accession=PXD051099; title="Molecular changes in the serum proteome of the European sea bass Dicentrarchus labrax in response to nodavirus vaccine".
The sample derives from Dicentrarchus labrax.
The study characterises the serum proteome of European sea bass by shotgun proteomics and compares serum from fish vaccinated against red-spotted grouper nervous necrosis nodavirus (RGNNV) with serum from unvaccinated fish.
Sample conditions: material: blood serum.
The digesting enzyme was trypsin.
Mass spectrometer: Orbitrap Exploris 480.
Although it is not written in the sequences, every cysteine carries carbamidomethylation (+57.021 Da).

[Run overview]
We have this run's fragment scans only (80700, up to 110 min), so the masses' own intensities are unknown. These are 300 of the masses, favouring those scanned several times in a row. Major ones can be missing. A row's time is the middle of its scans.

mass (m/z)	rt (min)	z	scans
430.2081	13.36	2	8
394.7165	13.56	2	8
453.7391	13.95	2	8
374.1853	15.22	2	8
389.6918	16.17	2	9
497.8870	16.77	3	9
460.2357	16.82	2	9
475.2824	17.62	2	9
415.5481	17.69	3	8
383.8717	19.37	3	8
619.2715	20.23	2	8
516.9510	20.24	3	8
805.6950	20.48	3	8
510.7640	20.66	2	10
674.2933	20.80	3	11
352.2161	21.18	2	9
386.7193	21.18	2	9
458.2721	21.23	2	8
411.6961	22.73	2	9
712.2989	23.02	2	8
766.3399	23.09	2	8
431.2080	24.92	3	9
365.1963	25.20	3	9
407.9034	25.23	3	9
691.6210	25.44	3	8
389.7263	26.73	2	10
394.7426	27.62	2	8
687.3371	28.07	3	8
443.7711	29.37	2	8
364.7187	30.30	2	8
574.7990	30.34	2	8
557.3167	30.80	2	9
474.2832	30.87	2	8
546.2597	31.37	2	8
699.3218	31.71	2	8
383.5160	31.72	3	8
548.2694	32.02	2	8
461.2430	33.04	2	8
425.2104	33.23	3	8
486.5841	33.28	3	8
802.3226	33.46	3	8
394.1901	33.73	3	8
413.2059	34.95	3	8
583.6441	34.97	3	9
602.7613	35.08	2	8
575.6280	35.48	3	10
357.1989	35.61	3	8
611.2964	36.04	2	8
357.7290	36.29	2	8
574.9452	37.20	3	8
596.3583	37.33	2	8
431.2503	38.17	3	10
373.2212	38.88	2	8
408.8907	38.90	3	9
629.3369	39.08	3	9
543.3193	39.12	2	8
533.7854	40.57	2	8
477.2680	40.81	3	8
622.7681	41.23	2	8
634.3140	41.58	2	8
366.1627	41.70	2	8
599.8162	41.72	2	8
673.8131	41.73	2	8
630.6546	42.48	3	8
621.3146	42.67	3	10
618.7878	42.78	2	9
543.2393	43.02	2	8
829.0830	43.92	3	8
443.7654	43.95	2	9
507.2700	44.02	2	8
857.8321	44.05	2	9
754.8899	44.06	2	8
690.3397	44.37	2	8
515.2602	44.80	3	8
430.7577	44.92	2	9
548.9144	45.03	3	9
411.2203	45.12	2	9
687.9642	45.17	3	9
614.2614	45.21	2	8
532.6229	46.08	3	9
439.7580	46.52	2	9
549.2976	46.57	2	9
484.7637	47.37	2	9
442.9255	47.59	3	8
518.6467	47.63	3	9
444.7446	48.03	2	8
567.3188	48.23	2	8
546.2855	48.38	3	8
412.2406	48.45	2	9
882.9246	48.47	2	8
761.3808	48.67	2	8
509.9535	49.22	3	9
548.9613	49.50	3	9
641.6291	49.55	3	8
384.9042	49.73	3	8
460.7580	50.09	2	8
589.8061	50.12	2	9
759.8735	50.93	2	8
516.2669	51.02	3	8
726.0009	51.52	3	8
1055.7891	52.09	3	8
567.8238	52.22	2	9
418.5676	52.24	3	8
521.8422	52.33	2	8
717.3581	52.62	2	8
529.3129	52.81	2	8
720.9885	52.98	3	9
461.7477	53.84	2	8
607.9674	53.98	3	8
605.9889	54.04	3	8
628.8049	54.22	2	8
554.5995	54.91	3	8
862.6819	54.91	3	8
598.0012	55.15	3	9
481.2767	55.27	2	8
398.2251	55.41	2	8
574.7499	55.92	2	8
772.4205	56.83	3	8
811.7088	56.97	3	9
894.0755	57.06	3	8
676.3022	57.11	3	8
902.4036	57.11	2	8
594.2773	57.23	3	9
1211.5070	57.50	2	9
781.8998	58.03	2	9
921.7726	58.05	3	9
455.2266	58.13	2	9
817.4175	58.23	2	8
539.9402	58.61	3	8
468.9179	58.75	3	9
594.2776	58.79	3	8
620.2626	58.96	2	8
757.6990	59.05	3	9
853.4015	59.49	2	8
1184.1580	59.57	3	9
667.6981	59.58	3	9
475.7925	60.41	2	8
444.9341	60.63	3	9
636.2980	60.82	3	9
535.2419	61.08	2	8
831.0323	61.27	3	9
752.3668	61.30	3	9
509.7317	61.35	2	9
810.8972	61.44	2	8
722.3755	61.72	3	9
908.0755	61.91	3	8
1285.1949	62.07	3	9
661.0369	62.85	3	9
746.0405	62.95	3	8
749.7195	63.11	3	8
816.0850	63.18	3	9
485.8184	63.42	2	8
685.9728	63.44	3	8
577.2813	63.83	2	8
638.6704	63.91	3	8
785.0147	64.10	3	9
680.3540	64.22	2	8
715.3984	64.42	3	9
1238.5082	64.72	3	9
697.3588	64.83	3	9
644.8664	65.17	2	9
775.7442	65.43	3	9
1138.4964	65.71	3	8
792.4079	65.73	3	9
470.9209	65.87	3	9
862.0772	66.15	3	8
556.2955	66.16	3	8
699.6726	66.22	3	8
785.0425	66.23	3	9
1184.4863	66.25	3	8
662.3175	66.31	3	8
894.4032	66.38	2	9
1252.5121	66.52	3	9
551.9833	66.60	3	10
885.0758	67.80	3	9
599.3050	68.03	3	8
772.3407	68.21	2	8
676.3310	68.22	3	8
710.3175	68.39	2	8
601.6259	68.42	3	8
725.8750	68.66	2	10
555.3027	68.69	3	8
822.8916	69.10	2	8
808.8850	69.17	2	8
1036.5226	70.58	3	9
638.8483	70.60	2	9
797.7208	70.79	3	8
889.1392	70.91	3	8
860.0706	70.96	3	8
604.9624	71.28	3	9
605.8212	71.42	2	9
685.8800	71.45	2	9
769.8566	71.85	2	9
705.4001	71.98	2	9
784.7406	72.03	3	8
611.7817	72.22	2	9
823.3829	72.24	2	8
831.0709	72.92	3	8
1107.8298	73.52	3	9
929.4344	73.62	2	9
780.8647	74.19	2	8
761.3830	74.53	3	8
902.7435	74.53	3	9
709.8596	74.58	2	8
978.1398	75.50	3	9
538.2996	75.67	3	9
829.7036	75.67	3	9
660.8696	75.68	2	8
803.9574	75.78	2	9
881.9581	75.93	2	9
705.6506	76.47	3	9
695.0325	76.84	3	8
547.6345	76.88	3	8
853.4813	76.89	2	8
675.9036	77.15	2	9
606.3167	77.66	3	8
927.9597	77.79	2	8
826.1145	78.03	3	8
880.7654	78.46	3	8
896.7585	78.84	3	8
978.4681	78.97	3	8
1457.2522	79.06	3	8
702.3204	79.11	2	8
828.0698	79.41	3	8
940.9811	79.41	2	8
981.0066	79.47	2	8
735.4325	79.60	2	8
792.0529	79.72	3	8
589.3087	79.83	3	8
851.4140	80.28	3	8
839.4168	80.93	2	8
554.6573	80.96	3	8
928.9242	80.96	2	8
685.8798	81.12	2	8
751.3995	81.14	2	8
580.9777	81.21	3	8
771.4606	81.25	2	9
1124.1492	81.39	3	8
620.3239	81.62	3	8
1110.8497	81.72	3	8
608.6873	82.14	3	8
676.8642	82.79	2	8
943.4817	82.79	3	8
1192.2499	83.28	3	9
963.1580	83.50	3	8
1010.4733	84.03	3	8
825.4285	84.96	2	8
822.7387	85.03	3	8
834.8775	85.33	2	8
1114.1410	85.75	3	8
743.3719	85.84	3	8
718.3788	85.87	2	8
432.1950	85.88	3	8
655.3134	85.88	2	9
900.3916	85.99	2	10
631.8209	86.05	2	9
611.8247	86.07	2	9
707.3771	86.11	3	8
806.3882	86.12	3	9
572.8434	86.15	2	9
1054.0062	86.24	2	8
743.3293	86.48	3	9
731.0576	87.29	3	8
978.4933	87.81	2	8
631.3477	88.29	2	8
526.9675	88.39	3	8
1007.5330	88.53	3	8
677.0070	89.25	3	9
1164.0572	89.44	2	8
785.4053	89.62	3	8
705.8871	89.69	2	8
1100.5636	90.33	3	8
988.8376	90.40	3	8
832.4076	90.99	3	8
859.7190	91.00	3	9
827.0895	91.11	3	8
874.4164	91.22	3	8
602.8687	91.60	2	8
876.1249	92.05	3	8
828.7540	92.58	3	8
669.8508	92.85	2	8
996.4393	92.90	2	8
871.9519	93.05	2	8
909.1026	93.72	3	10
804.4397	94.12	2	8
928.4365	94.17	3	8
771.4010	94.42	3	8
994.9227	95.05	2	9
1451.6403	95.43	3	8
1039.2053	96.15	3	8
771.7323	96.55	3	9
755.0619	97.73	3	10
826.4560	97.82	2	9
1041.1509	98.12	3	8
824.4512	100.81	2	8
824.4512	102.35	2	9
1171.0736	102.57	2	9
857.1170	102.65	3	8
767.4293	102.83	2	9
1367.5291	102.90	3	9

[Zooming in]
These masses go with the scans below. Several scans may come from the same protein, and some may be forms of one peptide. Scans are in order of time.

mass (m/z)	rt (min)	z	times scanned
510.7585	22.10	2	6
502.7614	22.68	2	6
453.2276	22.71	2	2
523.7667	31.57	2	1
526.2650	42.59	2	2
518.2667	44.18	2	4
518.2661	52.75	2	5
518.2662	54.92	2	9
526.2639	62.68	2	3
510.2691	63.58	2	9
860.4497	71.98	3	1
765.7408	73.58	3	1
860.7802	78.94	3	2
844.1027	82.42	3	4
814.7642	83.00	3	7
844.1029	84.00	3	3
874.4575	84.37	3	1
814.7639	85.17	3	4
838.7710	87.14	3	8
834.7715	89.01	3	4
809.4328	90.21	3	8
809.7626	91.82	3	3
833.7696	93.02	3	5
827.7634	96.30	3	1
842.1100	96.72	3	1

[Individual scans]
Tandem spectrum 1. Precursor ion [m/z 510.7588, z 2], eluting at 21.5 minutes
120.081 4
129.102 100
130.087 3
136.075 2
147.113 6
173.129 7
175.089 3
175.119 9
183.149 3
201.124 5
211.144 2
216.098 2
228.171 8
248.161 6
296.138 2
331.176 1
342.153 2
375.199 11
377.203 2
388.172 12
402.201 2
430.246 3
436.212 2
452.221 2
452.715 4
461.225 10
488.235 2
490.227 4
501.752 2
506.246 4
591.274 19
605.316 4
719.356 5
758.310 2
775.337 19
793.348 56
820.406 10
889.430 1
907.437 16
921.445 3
Proposed peptide: VKW(ox)TDAER
ID confidence: probable
Fragment ions:
ion	m/z
y1	175.119
y3	375.199
y4	490.227
y5	591.274
y5^2	296.138
y6	793.348
y7	921.445
y7^2	461.225
b2	228.171
b3	430.246
y6-18	775.337
y6-18^2	388.172
y7-18^2	452.221
y7-17^2	452.715
b2-17	211.144
parent-18^2	501.752
int KW(ox)	331.176

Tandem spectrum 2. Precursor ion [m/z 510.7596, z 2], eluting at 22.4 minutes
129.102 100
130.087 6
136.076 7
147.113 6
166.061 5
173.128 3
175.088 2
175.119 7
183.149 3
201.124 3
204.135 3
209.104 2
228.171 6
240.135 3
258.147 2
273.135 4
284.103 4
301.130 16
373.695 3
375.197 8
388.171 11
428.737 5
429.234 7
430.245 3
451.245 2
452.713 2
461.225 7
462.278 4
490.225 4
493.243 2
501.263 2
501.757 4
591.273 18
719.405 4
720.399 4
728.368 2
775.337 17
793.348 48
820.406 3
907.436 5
Same precursor as scan 1. The peaks in common include scan 1's b2, b3, y1, y3, y4, y5, y6 and y7^2.
Proposed peptide: VKW(ox)TDAER
ID confidence: probable
Fragment ions:
ion	m/z
y1	175.119
y3	375.197
y4	490.225
y5	591.273
y6	793.348
y7^2	461.225
b2	228.171
b3	430.245
y6-18	775.337
y6-18^2	388.171
y7-17^2	452.713
parent-18^2	501.757

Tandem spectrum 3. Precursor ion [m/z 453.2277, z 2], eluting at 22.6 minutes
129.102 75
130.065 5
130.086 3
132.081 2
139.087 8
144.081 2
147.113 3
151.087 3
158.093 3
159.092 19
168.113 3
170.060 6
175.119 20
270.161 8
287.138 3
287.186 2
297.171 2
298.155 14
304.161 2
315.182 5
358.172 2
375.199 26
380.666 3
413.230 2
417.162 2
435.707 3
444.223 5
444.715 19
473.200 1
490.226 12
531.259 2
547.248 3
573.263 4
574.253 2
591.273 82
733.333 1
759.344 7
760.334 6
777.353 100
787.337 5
Against scan 1, the neutral mass is about 115.06 Da lighter. Shared peaks include scan 1's y1, y3, y4 and y5. Moved by the same mass: that scan's b3 to 315.182 (b2 here).
Proposed peptide: KWTDAER
ID confidence: secure
Fragment ions:
ion	m/z
y1	175.119
y2	304.161
y3	375.199
y4	490.226
y5	591.273
y6	777.353
b2	315.182
b4	531.259
y1-17	158.093
y2-17	287.138
y3-17	358.172
y4-17	473.200
y5-18	573.263
y5-17	574.253
y6-18	759.344
y6-17	760.334
y6-17^2	380.666
b2-18	297.171
b2-17	298.155
a2	287.186
parent-18^2	444.223
parent-17^2	444.715
int TDAE	417.162
immonium W	159.092

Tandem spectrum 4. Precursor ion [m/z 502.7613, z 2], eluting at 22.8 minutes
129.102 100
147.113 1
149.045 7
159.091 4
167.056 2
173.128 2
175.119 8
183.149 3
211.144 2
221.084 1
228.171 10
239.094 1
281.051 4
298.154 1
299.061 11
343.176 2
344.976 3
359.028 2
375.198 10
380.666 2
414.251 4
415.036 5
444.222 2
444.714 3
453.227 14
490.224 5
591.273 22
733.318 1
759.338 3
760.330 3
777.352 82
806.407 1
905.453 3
Against scan 1, this peptide measures about 16.00 Da lighter. Recurring here: scan 1's b2, y1, y3, y4 and y5. Moved by the same mass, divided by the ion's charge: scan 1's b3 to 414.251, y6 to 777.352, y7 to 905.453, y7^2 to 453.227.
Proposed peptide: VKWTDAER
ID confidence: secure
Fragment ions:
ion	m/z
y1	175.119
y3	375.198
y4	490.224
y5	591.273
y6	777.352
y7	905.453
y7^2	453.227
b2	228.171
b3	414.251
y6-18	759.338
y6-17	760.330
y6-17^2	380.666
y7-18^2	444.222
y7-17^2	444.714
b2-17	211.144
immonium W	159.091

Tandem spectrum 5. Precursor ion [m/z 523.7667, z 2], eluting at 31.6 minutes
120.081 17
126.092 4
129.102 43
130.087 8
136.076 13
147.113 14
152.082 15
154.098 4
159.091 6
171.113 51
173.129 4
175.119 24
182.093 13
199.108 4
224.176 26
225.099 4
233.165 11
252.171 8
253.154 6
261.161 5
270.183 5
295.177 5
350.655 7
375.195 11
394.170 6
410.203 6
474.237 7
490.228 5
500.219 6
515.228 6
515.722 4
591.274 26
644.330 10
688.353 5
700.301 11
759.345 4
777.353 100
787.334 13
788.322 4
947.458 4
Against scan 4, the neutral mass is about 42.01 Da heavier. Shared peaks include that scan's y1, y3, y4, y5 and y6. Shifted by that mass: that scan's b2 to 270.183.
Proposed peptide: (ac)-VKWTDAER
ID confidence: favoured
Close rivals: VK(ac)WTDAER (outside chance)
Fragment ions (best match):
ion	m/z
y1	175.119
y3	375.195
y4	490.228
y5	591.274
y6	777.353
b2	270.183
y6-18	759.345
b2-18	252.171
b2-17	253.154
immonium W	159.091

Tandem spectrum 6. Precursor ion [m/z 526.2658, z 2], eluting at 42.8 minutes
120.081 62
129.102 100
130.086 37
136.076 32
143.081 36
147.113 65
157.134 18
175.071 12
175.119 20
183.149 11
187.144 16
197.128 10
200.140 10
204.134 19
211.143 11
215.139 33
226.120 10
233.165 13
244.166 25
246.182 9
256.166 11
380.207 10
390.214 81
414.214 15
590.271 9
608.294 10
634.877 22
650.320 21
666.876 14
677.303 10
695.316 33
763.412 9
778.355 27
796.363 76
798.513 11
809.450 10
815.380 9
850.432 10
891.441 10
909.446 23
Proposed peptide: AAITSW(diox)WGK
ID confidence: probable
Fragment ions:
ion	m/z
y1	147.113
y2	204.134
y3	390.214
y5	695.316
y6	796.363
y7	909.446
b2	143.081
b3	256.166
y1-18	129.102
y1-17	130.086
y4-18	590.271
y5-18	677.303
y6-18	778.355
y7-18	891.441
int IT-28	187.144
int IT-18	197.128
int IT	215.139

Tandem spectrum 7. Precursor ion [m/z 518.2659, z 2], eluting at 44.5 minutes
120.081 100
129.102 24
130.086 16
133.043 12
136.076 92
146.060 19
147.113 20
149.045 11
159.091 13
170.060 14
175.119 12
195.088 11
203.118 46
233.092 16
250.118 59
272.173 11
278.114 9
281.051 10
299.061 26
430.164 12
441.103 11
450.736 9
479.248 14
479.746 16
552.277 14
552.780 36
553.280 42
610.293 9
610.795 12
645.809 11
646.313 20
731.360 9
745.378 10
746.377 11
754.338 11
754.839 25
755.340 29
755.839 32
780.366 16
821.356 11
Proposed peptide: AAITSW(ox)WGK
ID confidence: outside chance
Close rivals: AAITSWW(ox)GK (outside chance)
Fragment ions (best match):
ion	m/z
y1	147.113
y6	780.366
b6	646.313
y1-18	129.102
y1-17	130.086
immonium W	159.091

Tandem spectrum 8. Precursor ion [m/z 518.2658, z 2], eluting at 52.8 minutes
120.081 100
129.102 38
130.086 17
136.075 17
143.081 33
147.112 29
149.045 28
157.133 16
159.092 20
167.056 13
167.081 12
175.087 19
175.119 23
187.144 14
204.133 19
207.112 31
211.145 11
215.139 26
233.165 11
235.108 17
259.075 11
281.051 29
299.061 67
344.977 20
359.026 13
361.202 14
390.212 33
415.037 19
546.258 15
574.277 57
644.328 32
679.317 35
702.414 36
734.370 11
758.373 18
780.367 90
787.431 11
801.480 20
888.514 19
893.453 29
Against scan 6, the neutral mass is about 16.00 Da lighter. Recurring here: scan 6's b2, y1, y2 and y3. Shifted by that mass: that scan's y5 to 679.317, y6 to 780.367, y7 to 893.453.
Proposed peptide: AAITSW(ox)WGK
ID confidence: favoured
Fragment ions:
ion	m/z
y1	147.112
y2	204.133
y3	390.212
y5	679.317
y6	780.367
y7	893.453
b2	143.081
y1-18	129.102
y1-17	130.086
y4-18	574.277
immonium W	159.092

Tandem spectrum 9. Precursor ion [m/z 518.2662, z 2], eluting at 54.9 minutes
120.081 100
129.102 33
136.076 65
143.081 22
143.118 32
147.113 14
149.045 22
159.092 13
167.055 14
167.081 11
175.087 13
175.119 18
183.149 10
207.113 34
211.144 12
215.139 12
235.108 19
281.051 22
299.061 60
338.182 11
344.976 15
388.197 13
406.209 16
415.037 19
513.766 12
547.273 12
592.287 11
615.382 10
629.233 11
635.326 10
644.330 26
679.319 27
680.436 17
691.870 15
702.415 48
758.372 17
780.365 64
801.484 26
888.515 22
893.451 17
Against scan 6, the neutral mass is about 16.00 Da lighter. Recurring here: scan 6's b2 and y1. Shifted by that mass: scan 6's y5 to 679.319, y6 to 780.365, y7 to 893.451.
Proposed peptide: AAITSWW(ox)GK
ID confidence: favoured
Fragment ions:
ion	m/z
y1	147.113
y3	406.209
y4	592.287
y5	679.319
y6	780.365
y7	893.451
b2	143.081
y1-18	129.102
y3-18	388.197
immonium W	159.092

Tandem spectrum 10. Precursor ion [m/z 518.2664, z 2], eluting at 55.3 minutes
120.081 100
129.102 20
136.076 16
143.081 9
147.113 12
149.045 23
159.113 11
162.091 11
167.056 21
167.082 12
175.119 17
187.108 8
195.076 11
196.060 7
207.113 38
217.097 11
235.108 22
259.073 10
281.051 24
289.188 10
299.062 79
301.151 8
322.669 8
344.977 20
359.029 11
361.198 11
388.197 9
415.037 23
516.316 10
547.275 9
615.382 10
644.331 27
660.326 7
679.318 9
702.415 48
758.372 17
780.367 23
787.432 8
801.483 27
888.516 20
Proposed peptide: AAITSWW(ox)GK
ID confidence: outside chance
Close rivals: AAITSW(ox)WGK (outside chance)
Fragment ions (best match):
ion	m/z
y1	147.113
y5	679.318
y6	780.367
b2	143.081
y1-18	129.102
y2-17	187.108
y3-18	388.197

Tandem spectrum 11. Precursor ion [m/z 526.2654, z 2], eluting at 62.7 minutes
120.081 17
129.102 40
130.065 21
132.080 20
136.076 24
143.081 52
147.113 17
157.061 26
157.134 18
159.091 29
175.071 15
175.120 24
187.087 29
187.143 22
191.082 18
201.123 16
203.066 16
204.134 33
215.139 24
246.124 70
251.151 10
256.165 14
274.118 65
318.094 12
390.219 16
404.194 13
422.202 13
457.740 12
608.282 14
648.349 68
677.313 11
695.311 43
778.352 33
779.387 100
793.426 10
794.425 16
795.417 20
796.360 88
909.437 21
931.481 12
Same precursor as scan 6, but 20 min later. A modification may sit on another residue here, which would move the fragments between the two sites. The peaks in common include scan 6's b2, b3, y1, y2, y5, y6 and y7.
Proposed peptide: AAITSWW(diox)GK
ID confidence: favoured
Close rivals: AAITSW(diox)WGK (outside chance)
Fragment ions (best match):
ion	m/z
y1	147.113
y2	204.134
y3	422.202
y4	608.282
y5	695.311
y6	796.360
y7	909.437
b2	143.081
b3	256.165
y1-18	129.102
y3-18	404.194
y6-18	778.352
immonium W	159.091

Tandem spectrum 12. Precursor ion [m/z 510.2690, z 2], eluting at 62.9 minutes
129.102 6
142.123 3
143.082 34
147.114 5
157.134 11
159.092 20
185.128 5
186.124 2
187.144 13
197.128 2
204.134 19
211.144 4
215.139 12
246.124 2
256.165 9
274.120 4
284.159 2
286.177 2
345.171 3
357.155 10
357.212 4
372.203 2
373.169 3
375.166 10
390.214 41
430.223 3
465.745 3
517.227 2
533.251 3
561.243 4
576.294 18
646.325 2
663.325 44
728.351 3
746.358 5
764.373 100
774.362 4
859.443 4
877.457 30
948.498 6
Compared with scan 6, this peptide measures about 31.99 Da lighter. Recurring here: that scan's b2, b3, y1, y2 and y3. Shifted by that mass: scan 6's y5 to 663.325, y6 to 764.373, y7 to 877.457.
Proposed peptide: AAITSWWGK
ID confidence: secure
Fragment ions:
ion	m/z
y1	147.114
y2	204.134
y3	390.214
y4	576.294
y5	663.325
y6	764.373
y7	877.457
y8	948.498
b2	143.082
b3	256.165
b4	357.212
y1-18	129.102
y2-18	186.124
y3-18	372.203
y6-18	746.358
y7-18	859.443
y7-18^2	430.223
y8-18^2	465.745
int AI-28	157.134
int AI	185.128
int IT-28	187.144
int IT-18	197.128
int IT	215.139
int SW-28	246.124
int SW	274.120
int AIT	286.177
int WW-28	345.171
int TSW-18	357.155
int WW	373.169
int TSW	375.166
int TSWW	561.243
immonium W	159.092

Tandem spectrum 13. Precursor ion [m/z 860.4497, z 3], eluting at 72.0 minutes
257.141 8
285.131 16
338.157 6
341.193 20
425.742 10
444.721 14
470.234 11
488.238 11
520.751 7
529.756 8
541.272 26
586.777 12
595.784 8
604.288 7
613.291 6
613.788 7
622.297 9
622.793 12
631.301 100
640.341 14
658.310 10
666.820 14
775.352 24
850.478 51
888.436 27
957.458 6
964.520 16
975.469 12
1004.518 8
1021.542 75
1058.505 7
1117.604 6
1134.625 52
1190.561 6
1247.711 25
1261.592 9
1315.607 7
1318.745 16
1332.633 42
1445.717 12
Proposed peptide: HFATFGNLSTNAAILGNPLVAEHGK
ID confidence: secure
Fragment ions:
ion	m/z
y3	341.193
y4	470.234
y5	541.272
y6	640.341
y8	850.478
y8^2	425.742
y9	964.520
y10	1021.542
y11	1134.625
y12	1247.711
y13	1318.745
b2	285.131
b5	604.288
b7	775.352
b8	888.436
b8^2	444.721
b9	975.469
b9^2	488.238
b11	1190.561
b11^2	595.784
b12	1261.592
b12^2	631.301
b13	1332.633
b13^2	666.820
b14	1445.717
y10-17	1004.518
y11-17	1117.604
b3-18	338.157
b9-18	957.458
b10-18	1058.505
b10-18^2	529.756
b11-18^2	586.777
b12-18^2	622.297
b12-17^2	622.793
b13-17	1315.607
b13-17^2	658.310
a2	257.141

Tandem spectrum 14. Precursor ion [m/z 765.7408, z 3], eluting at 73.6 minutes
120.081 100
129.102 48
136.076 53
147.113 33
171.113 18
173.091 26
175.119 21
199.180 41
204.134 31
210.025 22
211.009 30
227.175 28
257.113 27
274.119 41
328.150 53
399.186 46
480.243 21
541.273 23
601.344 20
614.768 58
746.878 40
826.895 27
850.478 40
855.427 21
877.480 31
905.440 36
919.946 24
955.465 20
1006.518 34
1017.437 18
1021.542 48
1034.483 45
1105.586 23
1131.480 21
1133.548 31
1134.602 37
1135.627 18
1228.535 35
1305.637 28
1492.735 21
Compared with scan 13, this peptide measures about 284.13 Da lighter. Shared peaks include scan 13's y5, y8 and y10.
Proposed peptide: ATFGNLSTNAAILGNPLVAEHGK
ID confidence: probable
Fragment ions:
ion	m/z
y1	147.113
y2	204.134
y5	541.273
y8	850.478
y10	1021.542
b2	173.091
y1-18	129.102
immonium F	120.081

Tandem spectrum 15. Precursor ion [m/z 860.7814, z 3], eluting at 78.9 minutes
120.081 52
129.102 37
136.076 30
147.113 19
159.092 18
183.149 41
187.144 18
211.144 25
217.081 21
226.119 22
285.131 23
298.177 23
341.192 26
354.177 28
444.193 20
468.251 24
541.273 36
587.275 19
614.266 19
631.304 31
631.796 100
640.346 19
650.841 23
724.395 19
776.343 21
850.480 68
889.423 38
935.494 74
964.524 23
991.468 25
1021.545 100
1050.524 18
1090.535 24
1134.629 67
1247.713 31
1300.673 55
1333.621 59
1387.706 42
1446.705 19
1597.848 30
Compared with scan 13, the neutral mass is about 1.00 Da heavier. Shared peaks include scan 13's y3, y5, y6, y8, y9, y10, y11 and y12. Shifted by that mass, divided by the ion's charge: that scan's b7 to 776.343, b8 to 889.423, b12^2 to 631.796, b13 to 1333.621, b14 to 1446.705.
Proposed peptide: HFATFGN(deam)LSTNAAILGNPLVAEHGK
ID confidence: probable
Fragment ions:
ion	m/z
y1	147.113
y3	341.192
y5	541.273
y6	640.346
y8	850.480
y9	964.524
y10	1021.545
y11	1134.629
y12	1247.713
b7	776.343
b8	889.423
b12^2	631.796
b13	1333.621
b14	1446.705
y1-18	129.102
b11-18^2	587.275
int PL-28	183.149
int PL	211.144
immonium F	120.081

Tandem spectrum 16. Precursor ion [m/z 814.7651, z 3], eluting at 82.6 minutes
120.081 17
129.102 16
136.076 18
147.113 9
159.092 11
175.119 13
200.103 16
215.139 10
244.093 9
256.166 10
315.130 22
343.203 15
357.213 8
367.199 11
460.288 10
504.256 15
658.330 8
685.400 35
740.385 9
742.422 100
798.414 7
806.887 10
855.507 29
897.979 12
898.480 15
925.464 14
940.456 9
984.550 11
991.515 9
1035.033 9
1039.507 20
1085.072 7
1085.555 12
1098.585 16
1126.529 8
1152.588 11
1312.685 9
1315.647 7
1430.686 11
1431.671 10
Proposed peptide: AAITSWW(ox)GKIDVNEIGPQALTR
ID confidence: outside chance
Close rivals: AAITSW(ox)WGKIDVNEIGPQALTR (outside chance)
Fragment ions (best match):
ion	m/z
y1	175.119
y4	460.288
y6	685.400
y6^2	343.203
y7	742.422
y8	855.507
y9	984.550
y10	1098.585
y12	1312.685
b3	256.166
b4	357.213
y16-18^2	897.979
y17-17^2	991.515
y18-17^2	1035.033
y19-17^2	1085.555
int QA	200.103
int IT	215.139
int NE	244.093
immonium W	159.092
y16-18^2 isotope	898.480

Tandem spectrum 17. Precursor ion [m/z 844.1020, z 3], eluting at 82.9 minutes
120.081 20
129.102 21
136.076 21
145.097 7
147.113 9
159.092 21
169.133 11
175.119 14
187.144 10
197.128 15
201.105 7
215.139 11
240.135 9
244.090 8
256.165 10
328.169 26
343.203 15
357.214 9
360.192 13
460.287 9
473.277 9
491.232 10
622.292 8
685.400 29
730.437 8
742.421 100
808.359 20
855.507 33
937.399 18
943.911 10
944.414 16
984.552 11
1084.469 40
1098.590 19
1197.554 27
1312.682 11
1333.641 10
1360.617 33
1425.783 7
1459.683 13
Proposed peptide: AAITSWW(diox)EKIDVNEIGPQALTR
ID confidence: uncertain
Close rivals: AAITSW(diox)WEKIDVNEIGPQALTR (uncertain)
Fragment ions (best match):
ion	m/z
y1	175.119
y4	460.287
y6	685.400
y6^2	343.203
y7	742.421
y8	855.507
y9	984.552
y10	1098.590
y12	1312.682
y13	1425.783
b3	256.165
b4	357.214
b11	1333.641
int IT-28	187.144
int IT-18	197.128
int IT	215.139
immonium W	159.092

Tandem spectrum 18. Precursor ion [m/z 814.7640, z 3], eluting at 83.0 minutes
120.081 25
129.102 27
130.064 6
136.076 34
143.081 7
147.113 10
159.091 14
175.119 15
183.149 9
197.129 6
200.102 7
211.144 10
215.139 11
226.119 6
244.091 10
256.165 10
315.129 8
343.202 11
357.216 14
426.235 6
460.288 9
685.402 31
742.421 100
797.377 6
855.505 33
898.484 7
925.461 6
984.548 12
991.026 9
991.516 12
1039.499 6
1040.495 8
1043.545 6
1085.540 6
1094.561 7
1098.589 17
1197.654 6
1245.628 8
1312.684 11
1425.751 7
Proposed peptide: AAITSW(ox)WGKIDVNEIGPQALTR
ID confidence: outside chance
Close rivals: AAITSWW(ox)GKIDVNEIGPQALTR (outside chance)
Fragment ions (best match):
ion	m/z
y1	175.119
y4	460.288
y6	685.402
y6^2	343.202
y7	742.421
y8	855.505
y9	984.548
y10	1098.589
y11	1197.654
y12	1312.684
y18^2	1043.545
b2	143.081
b3	256.165
b4	357.216
b11	1245.628
y17-18^2	991.026
y17-17^2	991.516
y19-17^2	1085.540
b5-18	426.235
int IT-18	197.129
int QA	200.102
int IT	215.139
int PQ	226.119
int NE	244.091
immonium W	159.091

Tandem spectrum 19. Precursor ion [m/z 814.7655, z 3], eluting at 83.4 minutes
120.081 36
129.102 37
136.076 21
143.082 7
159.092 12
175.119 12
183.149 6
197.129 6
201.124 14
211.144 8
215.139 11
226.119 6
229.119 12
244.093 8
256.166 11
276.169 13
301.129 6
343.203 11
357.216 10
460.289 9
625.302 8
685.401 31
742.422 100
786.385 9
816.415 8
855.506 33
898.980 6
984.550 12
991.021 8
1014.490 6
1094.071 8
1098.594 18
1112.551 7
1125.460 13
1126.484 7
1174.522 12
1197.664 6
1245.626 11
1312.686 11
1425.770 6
Against scan 12, the neutral mass is about 1422.75 Da heavier. The peaks in common include that scan's b2, b3 and b4.
Proposed peptide: AAITSW(ox)WGKIDVNEIGPQALTR
ID confidence: favoured
Close rivals: AAITSWW(ox)GKIDVNEIGPQALTR (outside chance)
Fragment ions (best match):
ion	m/z
y1	175.119
y2	276.169
y4	460.289
y6	685.401
y6^2	343.203
y7	742.422
y8	855.506
y9	984.550
y10	1098.594
y11	1197.664
y12	1312.686
y13	1425.770
y16^2	898.980
y19^2	1094.071
b2	143.082
b3	256.166
b4	357.216
b11	1245.626
y17-18^2	991.021
int IT-18	197.129
int ID-28	201.124
int IT	215.139
int PQ	226.119
int ID	229.119
int NE	244.093
immonium W	159.092

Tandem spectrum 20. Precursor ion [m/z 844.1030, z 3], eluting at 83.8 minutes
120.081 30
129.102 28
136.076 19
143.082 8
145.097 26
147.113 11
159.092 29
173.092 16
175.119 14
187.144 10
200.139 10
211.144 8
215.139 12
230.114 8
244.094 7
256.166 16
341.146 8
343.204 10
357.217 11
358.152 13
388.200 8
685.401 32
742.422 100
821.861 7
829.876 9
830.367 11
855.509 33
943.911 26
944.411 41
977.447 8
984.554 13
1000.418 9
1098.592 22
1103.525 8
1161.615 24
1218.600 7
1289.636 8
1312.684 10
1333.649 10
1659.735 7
Proposed peptide: AAITSW(diox)WEKIDVNEIGPQALTR
ID confidence: uncertain
Close rivals: AAITSWW(diox)EKIDVNEIGPQALTR (uncertain)
Fragment ions (best match):
ion	m/z
y1	175.119
y6	685.401
y6^2	343.204
y7	742.422
y8	855.509
y9	984.554
y10	1098.592
y12	1312.684
b2	143.082
b3	256.166
b4	357.217
b8	977.447
b11	1333.649
int IT-28	187.144
int IT	215.139
int NE	244.094
immonium W	159.092

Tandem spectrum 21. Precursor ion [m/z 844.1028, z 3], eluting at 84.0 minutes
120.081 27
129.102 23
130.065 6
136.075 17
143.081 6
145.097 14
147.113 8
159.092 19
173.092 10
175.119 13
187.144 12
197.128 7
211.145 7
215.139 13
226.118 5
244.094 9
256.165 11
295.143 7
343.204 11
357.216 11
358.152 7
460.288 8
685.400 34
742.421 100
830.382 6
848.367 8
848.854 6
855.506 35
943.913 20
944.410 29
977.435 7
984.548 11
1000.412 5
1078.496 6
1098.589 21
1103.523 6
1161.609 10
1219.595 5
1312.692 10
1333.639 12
Proposed peptide: AAITSW(diox)WEKIDVNEIGPQALTR
ID confidence: uncertain
Close rivals: AAITSWW(diox)EKIDVNEIGPQALTR (uncertain)
Fragment ions (best match):
ion	m/z
y1	175.119
y4	460.288
y6	685.400
y6^2	343.204
y7	742.421
y8	855.506
y9	984.548
y10	1098.589
y12	1312.692
b2	143.081
b3	256.165
b4	357.216
b8	977.435
b11	1333.639
b7-18	830.382
int IT-28	187.144
int IT-18	197.128
int IT	215.139
int PQ	226.118
int NE	244.094
immonium W	159.092

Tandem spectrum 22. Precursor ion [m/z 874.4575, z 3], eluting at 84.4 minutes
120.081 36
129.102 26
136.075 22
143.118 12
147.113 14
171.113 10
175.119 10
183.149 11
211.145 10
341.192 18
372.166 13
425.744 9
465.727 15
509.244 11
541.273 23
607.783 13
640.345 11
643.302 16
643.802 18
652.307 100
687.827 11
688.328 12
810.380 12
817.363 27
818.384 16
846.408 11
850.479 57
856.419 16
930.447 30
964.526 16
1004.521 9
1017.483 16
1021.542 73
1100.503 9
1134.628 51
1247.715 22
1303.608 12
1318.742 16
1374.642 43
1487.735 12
Proposed peptide: (ac)-HFATFGNLSTNAAILGNPLVAEHGK
ID confidence: outside chance
Fragment ions:
ion	m/z
y1	147.113
y3	341.192
y5	541.273
y6	640.345
y8	850.479
y8^2	425.744
y9	964.526
y10	1021.542
y11	1134.628
y12	1247.715
y13	1318.742
b7	817.363
b8	930.447
b8^2	465.727
b9	1017.483
b9^2	509.244
b12	1303.608
b12^2	652.307
b13	1374.642
b13^2	687.827
b14	1487.735
y1-18	129.102
y10-17	1004.521
b11-18^2	607.783
b12-18^2	643.302
b12-17^2	643.802
int LG-28	143.118
int LG	171.113
int PL-28	183.149
int PL	211.145
immonium F	120.081
b13^2 isotope	688.328

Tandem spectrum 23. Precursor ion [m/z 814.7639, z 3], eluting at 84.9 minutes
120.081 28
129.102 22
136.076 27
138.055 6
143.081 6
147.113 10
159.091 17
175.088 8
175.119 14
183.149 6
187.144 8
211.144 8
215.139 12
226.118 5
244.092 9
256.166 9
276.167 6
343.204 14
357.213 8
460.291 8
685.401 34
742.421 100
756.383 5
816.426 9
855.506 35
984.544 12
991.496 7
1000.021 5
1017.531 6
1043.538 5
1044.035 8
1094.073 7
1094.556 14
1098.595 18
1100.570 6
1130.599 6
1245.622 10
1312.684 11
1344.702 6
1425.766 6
Proposed peptide: AAITSWW(ox)GKIDVNEIGPQALTR
ID confidence: outside chance
Close rivals: AAITSW(ox)WGKIDVNEIGPQALTR (outside chance)
Fragment ions (best match):
ion	m/z
y1	175.119
y2	276.167
y4	460.291
y6	685.401
y6^2	343.204
y7	742.421
y8	855.506
y9	984.544
y10	1098.595
y12	1312.684
y13	1425.766
y17^2	1000.021
y18^2	1043.538
y19^2	1094.073
b2	143.081
b3	256.166
b4	357.213
b10	1130.599
b11	1245.622
b12	1344.702
y17-17^2	991.496
int IT-28	187.144
int IT	215.139
int PQ	226.118
int NE	244.092
immonium W	159.091
y18^2 isotope	1044.035

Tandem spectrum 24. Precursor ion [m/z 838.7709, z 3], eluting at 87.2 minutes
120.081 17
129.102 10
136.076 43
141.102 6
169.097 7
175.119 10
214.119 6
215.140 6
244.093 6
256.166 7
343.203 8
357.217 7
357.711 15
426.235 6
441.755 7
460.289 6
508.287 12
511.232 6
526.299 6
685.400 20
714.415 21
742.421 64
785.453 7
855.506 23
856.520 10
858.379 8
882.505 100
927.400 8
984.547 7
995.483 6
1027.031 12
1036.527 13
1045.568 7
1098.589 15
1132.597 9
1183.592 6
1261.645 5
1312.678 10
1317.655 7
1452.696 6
Proposed peptide: AAITSW(ox)WEKIDVNEIGPQALTR
ID confidence: outside chance
Close rivals: AAITSWW(ox)EKIDVNEIGPQALTR (outside chance)
Fragment ions (best match):
ion	m/z
y1	175.119
y4	460.289
y6	685.400
y6^2	343.203
y7	742.421
y8	855.506
y9	984.547
y10	1098.589
y12	1312.678
b3	256.166
b4	357.217
b11	1317.655
y17-18^2	1027.031
b5-18	426.235

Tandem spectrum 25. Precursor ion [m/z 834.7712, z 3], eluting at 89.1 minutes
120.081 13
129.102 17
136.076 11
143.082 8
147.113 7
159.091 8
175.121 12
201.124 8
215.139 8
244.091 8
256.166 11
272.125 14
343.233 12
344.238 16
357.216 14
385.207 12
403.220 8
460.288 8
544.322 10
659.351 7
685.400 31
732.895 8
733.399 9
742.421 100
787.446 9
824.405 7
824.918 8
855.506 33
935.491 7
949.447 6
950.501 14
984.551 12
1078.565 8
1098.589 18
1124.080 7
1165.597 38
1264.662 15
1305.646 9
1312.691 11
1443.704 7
Proposed peptide: AAITSW(kyn)WEKIDVNEIGPQALTR
ID confidence: uncertain
Close rivals: AAITSWW(kyn)EKIDVNEIGPQALTR (uncertain)
Fragment ions (best match):
ion	m/z
y1	175.121
y4	460.288
y6	685.400
y7	742.421
y8	855.506
y9	984.551
y10	1098.589
y12	1312.691
y19^2	1124.080
b2	143.082
b3	256.166
b4	357.216
b8	949.447
b11	1305.646
b14^2	824.405
int IT	215.139
int NE	244.091
immonium W	159.091

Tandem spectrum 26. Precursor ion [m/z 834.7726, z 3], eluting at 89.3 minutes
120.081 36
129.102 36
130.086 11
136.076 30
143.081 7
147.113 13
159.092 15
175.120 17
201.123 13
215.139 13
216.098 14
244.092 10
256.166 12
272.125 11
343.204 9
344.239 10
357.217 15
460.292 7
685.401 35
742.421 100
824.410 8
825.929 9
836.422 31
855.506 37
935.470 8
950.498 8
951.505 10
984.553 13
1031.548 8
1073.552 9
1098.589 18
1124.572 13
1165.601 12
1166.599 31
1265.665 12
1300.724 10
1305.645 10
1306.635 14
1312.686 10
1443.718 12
Proposed peptide: AAITSW(kyn)WEKIDVNEIGPQALTR
ID confidence: uncertain
Close rivals: AAITSWW(kyn)EKIDVNEIGPQALTR (uncertain)
Fragment ions (best match):
ion	m/z
y1	175.120
y4	460.292
y6	685.401
y6^2	343.204
y7	742.421
y8	855.506
y9	984.553
y10	1098.589
y12	1312.686
y18^2	1073.552
b2	143.081
b3	256.166
b4	357.217
b11	1305.645
b14^2	824.410
int IT	215.139
int NE-28	216.098
int NE	244.092
immonium W	159.092

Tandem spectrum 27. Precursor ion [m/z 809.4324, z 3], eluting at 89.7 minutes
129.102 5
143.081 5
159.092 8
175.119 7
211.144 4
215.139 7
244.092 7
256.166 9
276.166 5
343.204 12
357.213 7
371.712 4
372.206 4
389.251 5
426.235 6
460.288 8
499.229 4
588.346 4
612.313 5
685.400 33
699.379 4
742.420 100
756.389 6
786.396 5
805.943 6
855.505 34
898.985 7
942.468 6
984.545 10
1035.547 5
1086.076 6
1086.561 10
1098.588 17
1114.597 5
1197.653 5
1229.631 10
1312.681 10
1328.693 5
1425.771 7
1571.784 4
Compared with scan 12, the neutral mass is about 1406.75 Da heavier. The peaks in common include scan 12's b2, b3 and b4.
Proposed peptide: AAITSWWGKIDVNEIGPQALTR
ID confidence: secure
Fragment ions:
ion	m/z
y1	175.119
y2	276.166
y3	389.251
y4	460.288
y5	588.346
y6	685.400
y6^2	343.204
y7	742.420
y7^2	371.712
y8	855.505
y9	984.545
y10	1098.588
y11	1197.653
y12	1312.681
y13	1425.771
y15^2	805.943
y16^2	898.985
y18^2	1035.547
b2	143.081
b3	256.166
b4	357.213
b10	1114.597
b11	1229.631
b12	1328.693
b14	1571.784
b14^2	786.396
b5-18	426.235
b6-18	612.313
int IT	215.139
int NE	244.092
immonium W	159.092

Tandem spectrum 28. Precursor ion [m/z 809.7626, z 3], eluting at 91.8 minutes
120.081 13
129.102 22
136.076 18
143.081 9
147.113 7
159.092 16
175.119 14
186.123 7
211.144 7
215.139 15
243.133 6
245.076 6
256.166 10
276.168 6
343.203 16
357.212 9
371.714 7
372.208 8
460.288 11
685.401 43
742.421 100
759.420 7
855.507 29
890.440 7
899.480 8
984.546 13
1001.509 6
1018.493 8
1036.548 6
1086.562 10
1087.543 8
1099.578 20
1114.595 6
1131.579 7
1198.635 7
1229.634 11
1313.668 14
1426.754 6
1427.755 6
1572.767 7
Compared with scan 27, the neutral mass is about 0.99 Da heavier. Shared peaks include scan 27's y2, y4, y6, y6^2, y7, y7^2, y8 and y9. Shifted by that mass: scan 27's b14 to 1572.767, y10 to 1099.578, y11 to 1198.635, y12 to 1313.668, y13 to 1426.754.
Proposed peptide: AAITSWWGKIDVN(deam)EIGPQALTR
ID confidence: secure
Fragment ions:
ion	m/z
y1	175.119
y2	276.168
y4	460.288
y6	685.401
y6^2	343.203
y7	742.421
y7^2	371.714
y8	855.507
y9	984.546
y10	1099.578
y11	1198.635
y12	1313.668
y13	1426.754
y16^2	899.480
y19^2	1086.562
b2	143.081
b3	256.166
b4	357.212
b9	1001.509
b10	1114.595
b11	1229.634
b14	1572.767
y3-18^2	186.123
int IT	215.139
int EI	243.133
int N(deam)E	245.076
immonium W	159.092
y13 isotope	1427.755

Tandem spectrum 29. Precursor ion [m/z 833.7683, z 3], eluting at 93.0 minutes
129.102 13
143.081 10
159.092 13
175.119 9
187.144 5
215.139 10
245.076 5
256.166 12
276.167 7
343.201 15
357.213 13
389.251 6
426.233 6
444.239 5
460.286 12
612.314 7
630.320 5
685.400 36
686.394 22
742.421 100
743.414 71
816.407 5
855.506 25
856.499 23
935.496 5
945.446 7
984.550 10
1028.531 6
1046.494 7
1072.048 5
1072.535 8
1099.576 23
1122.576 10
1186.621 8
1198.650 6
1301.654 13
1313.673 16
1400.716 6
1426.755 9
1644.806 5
Proposed peptide: AAITSWWEKIDVN(deam)EIGPQALTR
ID confidence: secure
Fragment ions:
ion	m/z
y1	175.119
y2	276.167
y3	389.251
y4	460.286
y6	685.400
y6^2	343.201
y7	742.421
y8	855.506
y9	984.550
y10	1099.576
y11	1198.650
y12	1313.673
y13	1426.755
y16^2	935.496
y17^2	1028.531
y18^2	1072.048
y19^2	1122.576
b2	143.081
b3	256.166
b4	357.213
b6	630.320
b7	816.407
b8	945.446
b10	1186.621
b11	1301.654
b12	1400.716
b14	1644.806
b5-18	426.233
b6-18	612.314
int IT-28	187.144
int IT	215.139
int N(deam)E	245.076
immonium W	159.092

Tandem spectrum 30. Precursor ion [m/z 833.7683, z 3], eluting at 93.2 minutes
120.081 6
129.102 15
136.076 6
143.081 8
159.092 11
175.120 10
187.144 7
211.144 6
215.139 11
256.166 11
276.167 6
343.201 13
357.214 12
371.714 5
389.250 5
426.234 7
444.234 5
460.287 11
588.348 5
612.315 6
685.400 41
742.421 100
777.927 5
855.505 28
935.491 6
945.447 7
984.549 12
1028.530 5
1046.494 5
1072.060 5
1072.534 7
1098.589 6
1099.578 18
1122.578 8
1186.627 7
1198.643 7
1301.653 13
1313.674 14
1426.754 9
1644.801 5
The same precursor as scan 29 and at about the same time. Recurring here: scan 29's y9, y10, y11, y12, y13, y16^2, y17^2 and y19^2.
Proposed peptide: AAITSWWEKIDVN(deam)EIGPQALTR
ID confidence: secure
Fragment ions:
ion	m/z
y1	175.120
y2	276.167
y3	389.250
y4	460.287
y5	588.348
y6	685.400
y6^2	343.201
y7	742.421
y7^2	371.714
y8	855.505
y9	984.549
y10	1099.578
y11	1198.643
y12	1313.674
y13	1426.754
y14^2	777.927
y16^2	935.491
y17^2	1028.530
y19^2	1122.578
b2	143.081
b3	256.166
b4	357.214
b8	945.447
b10	1186.627
b11	1301.653
b14	1644.801
b5-18	426.234
b6-18	612.315
int IT-28	187.144
int IT	215.139
immonium W	159.092

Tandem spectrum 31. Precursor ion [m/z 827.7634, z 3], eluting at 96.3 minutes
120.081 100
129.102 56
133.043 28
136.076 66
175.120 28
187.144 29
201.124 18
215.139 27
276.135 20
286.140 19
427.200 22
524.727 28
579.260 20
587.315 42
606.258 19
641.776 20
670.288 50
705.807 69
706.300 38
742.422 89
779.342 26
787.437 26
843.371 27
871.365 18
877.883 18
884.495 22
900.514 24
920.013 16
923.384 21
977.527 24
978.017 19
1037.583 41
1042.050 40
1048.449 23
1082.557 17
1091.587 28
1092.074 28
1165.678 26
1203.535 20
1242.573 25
Proposed peptide: unassigned

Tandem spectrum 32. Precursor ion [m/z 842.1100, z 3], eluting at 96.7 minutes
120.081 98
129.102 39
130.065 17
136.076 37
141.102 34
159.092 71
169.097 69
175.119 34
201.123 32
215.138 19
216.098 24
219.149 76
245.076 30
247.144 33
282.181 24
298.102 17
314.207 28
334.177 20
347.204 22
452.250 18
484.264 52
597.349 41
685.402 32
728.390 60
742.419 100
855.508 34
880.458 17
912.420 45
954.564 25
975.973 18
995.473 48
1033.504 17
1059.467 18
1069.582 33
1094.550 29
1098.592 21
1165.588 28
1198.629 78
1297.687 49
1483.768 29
Proposed peptide: (+26)-AAITSWWEKIDVNEIGPQALTR
ID confidence: uncertain
Fragment ions:
ion	m/z
y1	175.119
y6	685.402
y7	742.419
y8	855.508
y10	1098.592
b2	169.097
b3	282.181
y9-17^2	484.264
b5-18	452.250
a2	141.102
immonium W	159.092

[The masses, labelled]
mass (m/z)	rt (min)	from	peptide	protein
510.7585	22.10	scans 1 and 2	VKW(ox)TDAER	hbba1
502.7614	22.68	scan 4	VKWTDAER	hbba1
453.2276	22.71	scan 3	KWTDAER	hbba1
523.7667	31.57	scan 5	(ac)-VKWTDAER (site uncertain)	hbba1
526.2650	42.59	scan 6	AAITSW(diox)WGK	hbba1
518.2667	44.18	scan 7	AAITSW(ox)WGK (only a guess)	hbba1, if the peptide is right
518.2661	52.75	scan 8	AAITSW(ox)WGK (uncertain)	hbba1, if the peptide is right
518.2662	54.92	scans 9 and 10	AAITSWW(ox)GK (uncertain)	hbba1, if the peptide is right
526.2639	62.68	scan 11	AAITSWW(diox)GK (site uncertain)	hbba1
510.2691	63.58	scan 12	AAITSWWGK	hbba1
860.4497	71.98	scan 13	HFATFGNLSTNAAILGNPLVAEHGK	a variant or close relative of hbba1
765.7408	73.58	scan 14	ATFGNLSTNAAILGNPLVAEHGK	a variant or close relative of hbba1
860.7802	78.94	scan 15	HFATFGN(deam)LSTNAAILGNPLVAEHGK	a variant or close relative of hbba1
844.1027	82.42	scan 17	AAITSWW(diox)EKIDVNEIGPQALTR (site uncertain)	a variant or close relative of hbba1
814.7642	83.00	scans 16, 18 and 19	AAITSW(ox)WGKIDVNEIGPQALTR (uncertain)	hbba1, if the peptide is right
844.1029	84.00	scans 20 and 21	AAITSW(diox)WEKIDVNEIGPQALTR (site uncertain)	a variant or close relative of hbba1
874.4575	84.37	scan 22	(ac)-HFATFGNLSTNAAILGNPLVAEHGK (only a guess)	a variant or close relative of hbba1, if the peptide is right
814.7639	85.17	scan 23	AAITSWW(ox)GKIDVNEIGPQALTR (only a guess)	hbba1, if the peptide is right
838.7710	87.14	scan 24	AAITSW(ox)WEKIDVNEIGPQALTR (only a guess)	a variant or close relative of hbba1, if the peptide is right
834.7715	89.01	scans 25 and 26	AAITSW(kyn)WEKIDVNEIGPQALTR (site uncertain)	a variant or close relative of hbba1
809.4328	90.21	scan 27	AAITSWWGKIDVNEIGPQALTR	hbba1
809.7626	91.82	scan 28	AAITSWWGKIDVN(deam)EIGPQALTR	hbba1
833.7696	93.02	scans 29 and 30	AAITSWWEKIDVN(deam)EIGPQALTR	a variant or close relative of hbba1
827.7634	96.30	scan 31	unlabelled	-
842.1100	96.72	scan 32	(+26)-AAITSWWEKIDVNEIGPQALTR (only a guess)	a variant or close relative of hbba1, if the peptide is right

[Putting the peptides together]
- Scans 1, 2, 3, 4, 5, 6, 11, 12, 13, 14, 15, 17, 20, 21, 25, 26, 27, 28, 29 and 30: 7 peptides of Ba1 globin, like (hbba1, A0A8C4DPK7) or of its close relatives. Scans 7, 8, 9, 10, 16, 18, 19, 22, 23, 24 and 32 may belong here too.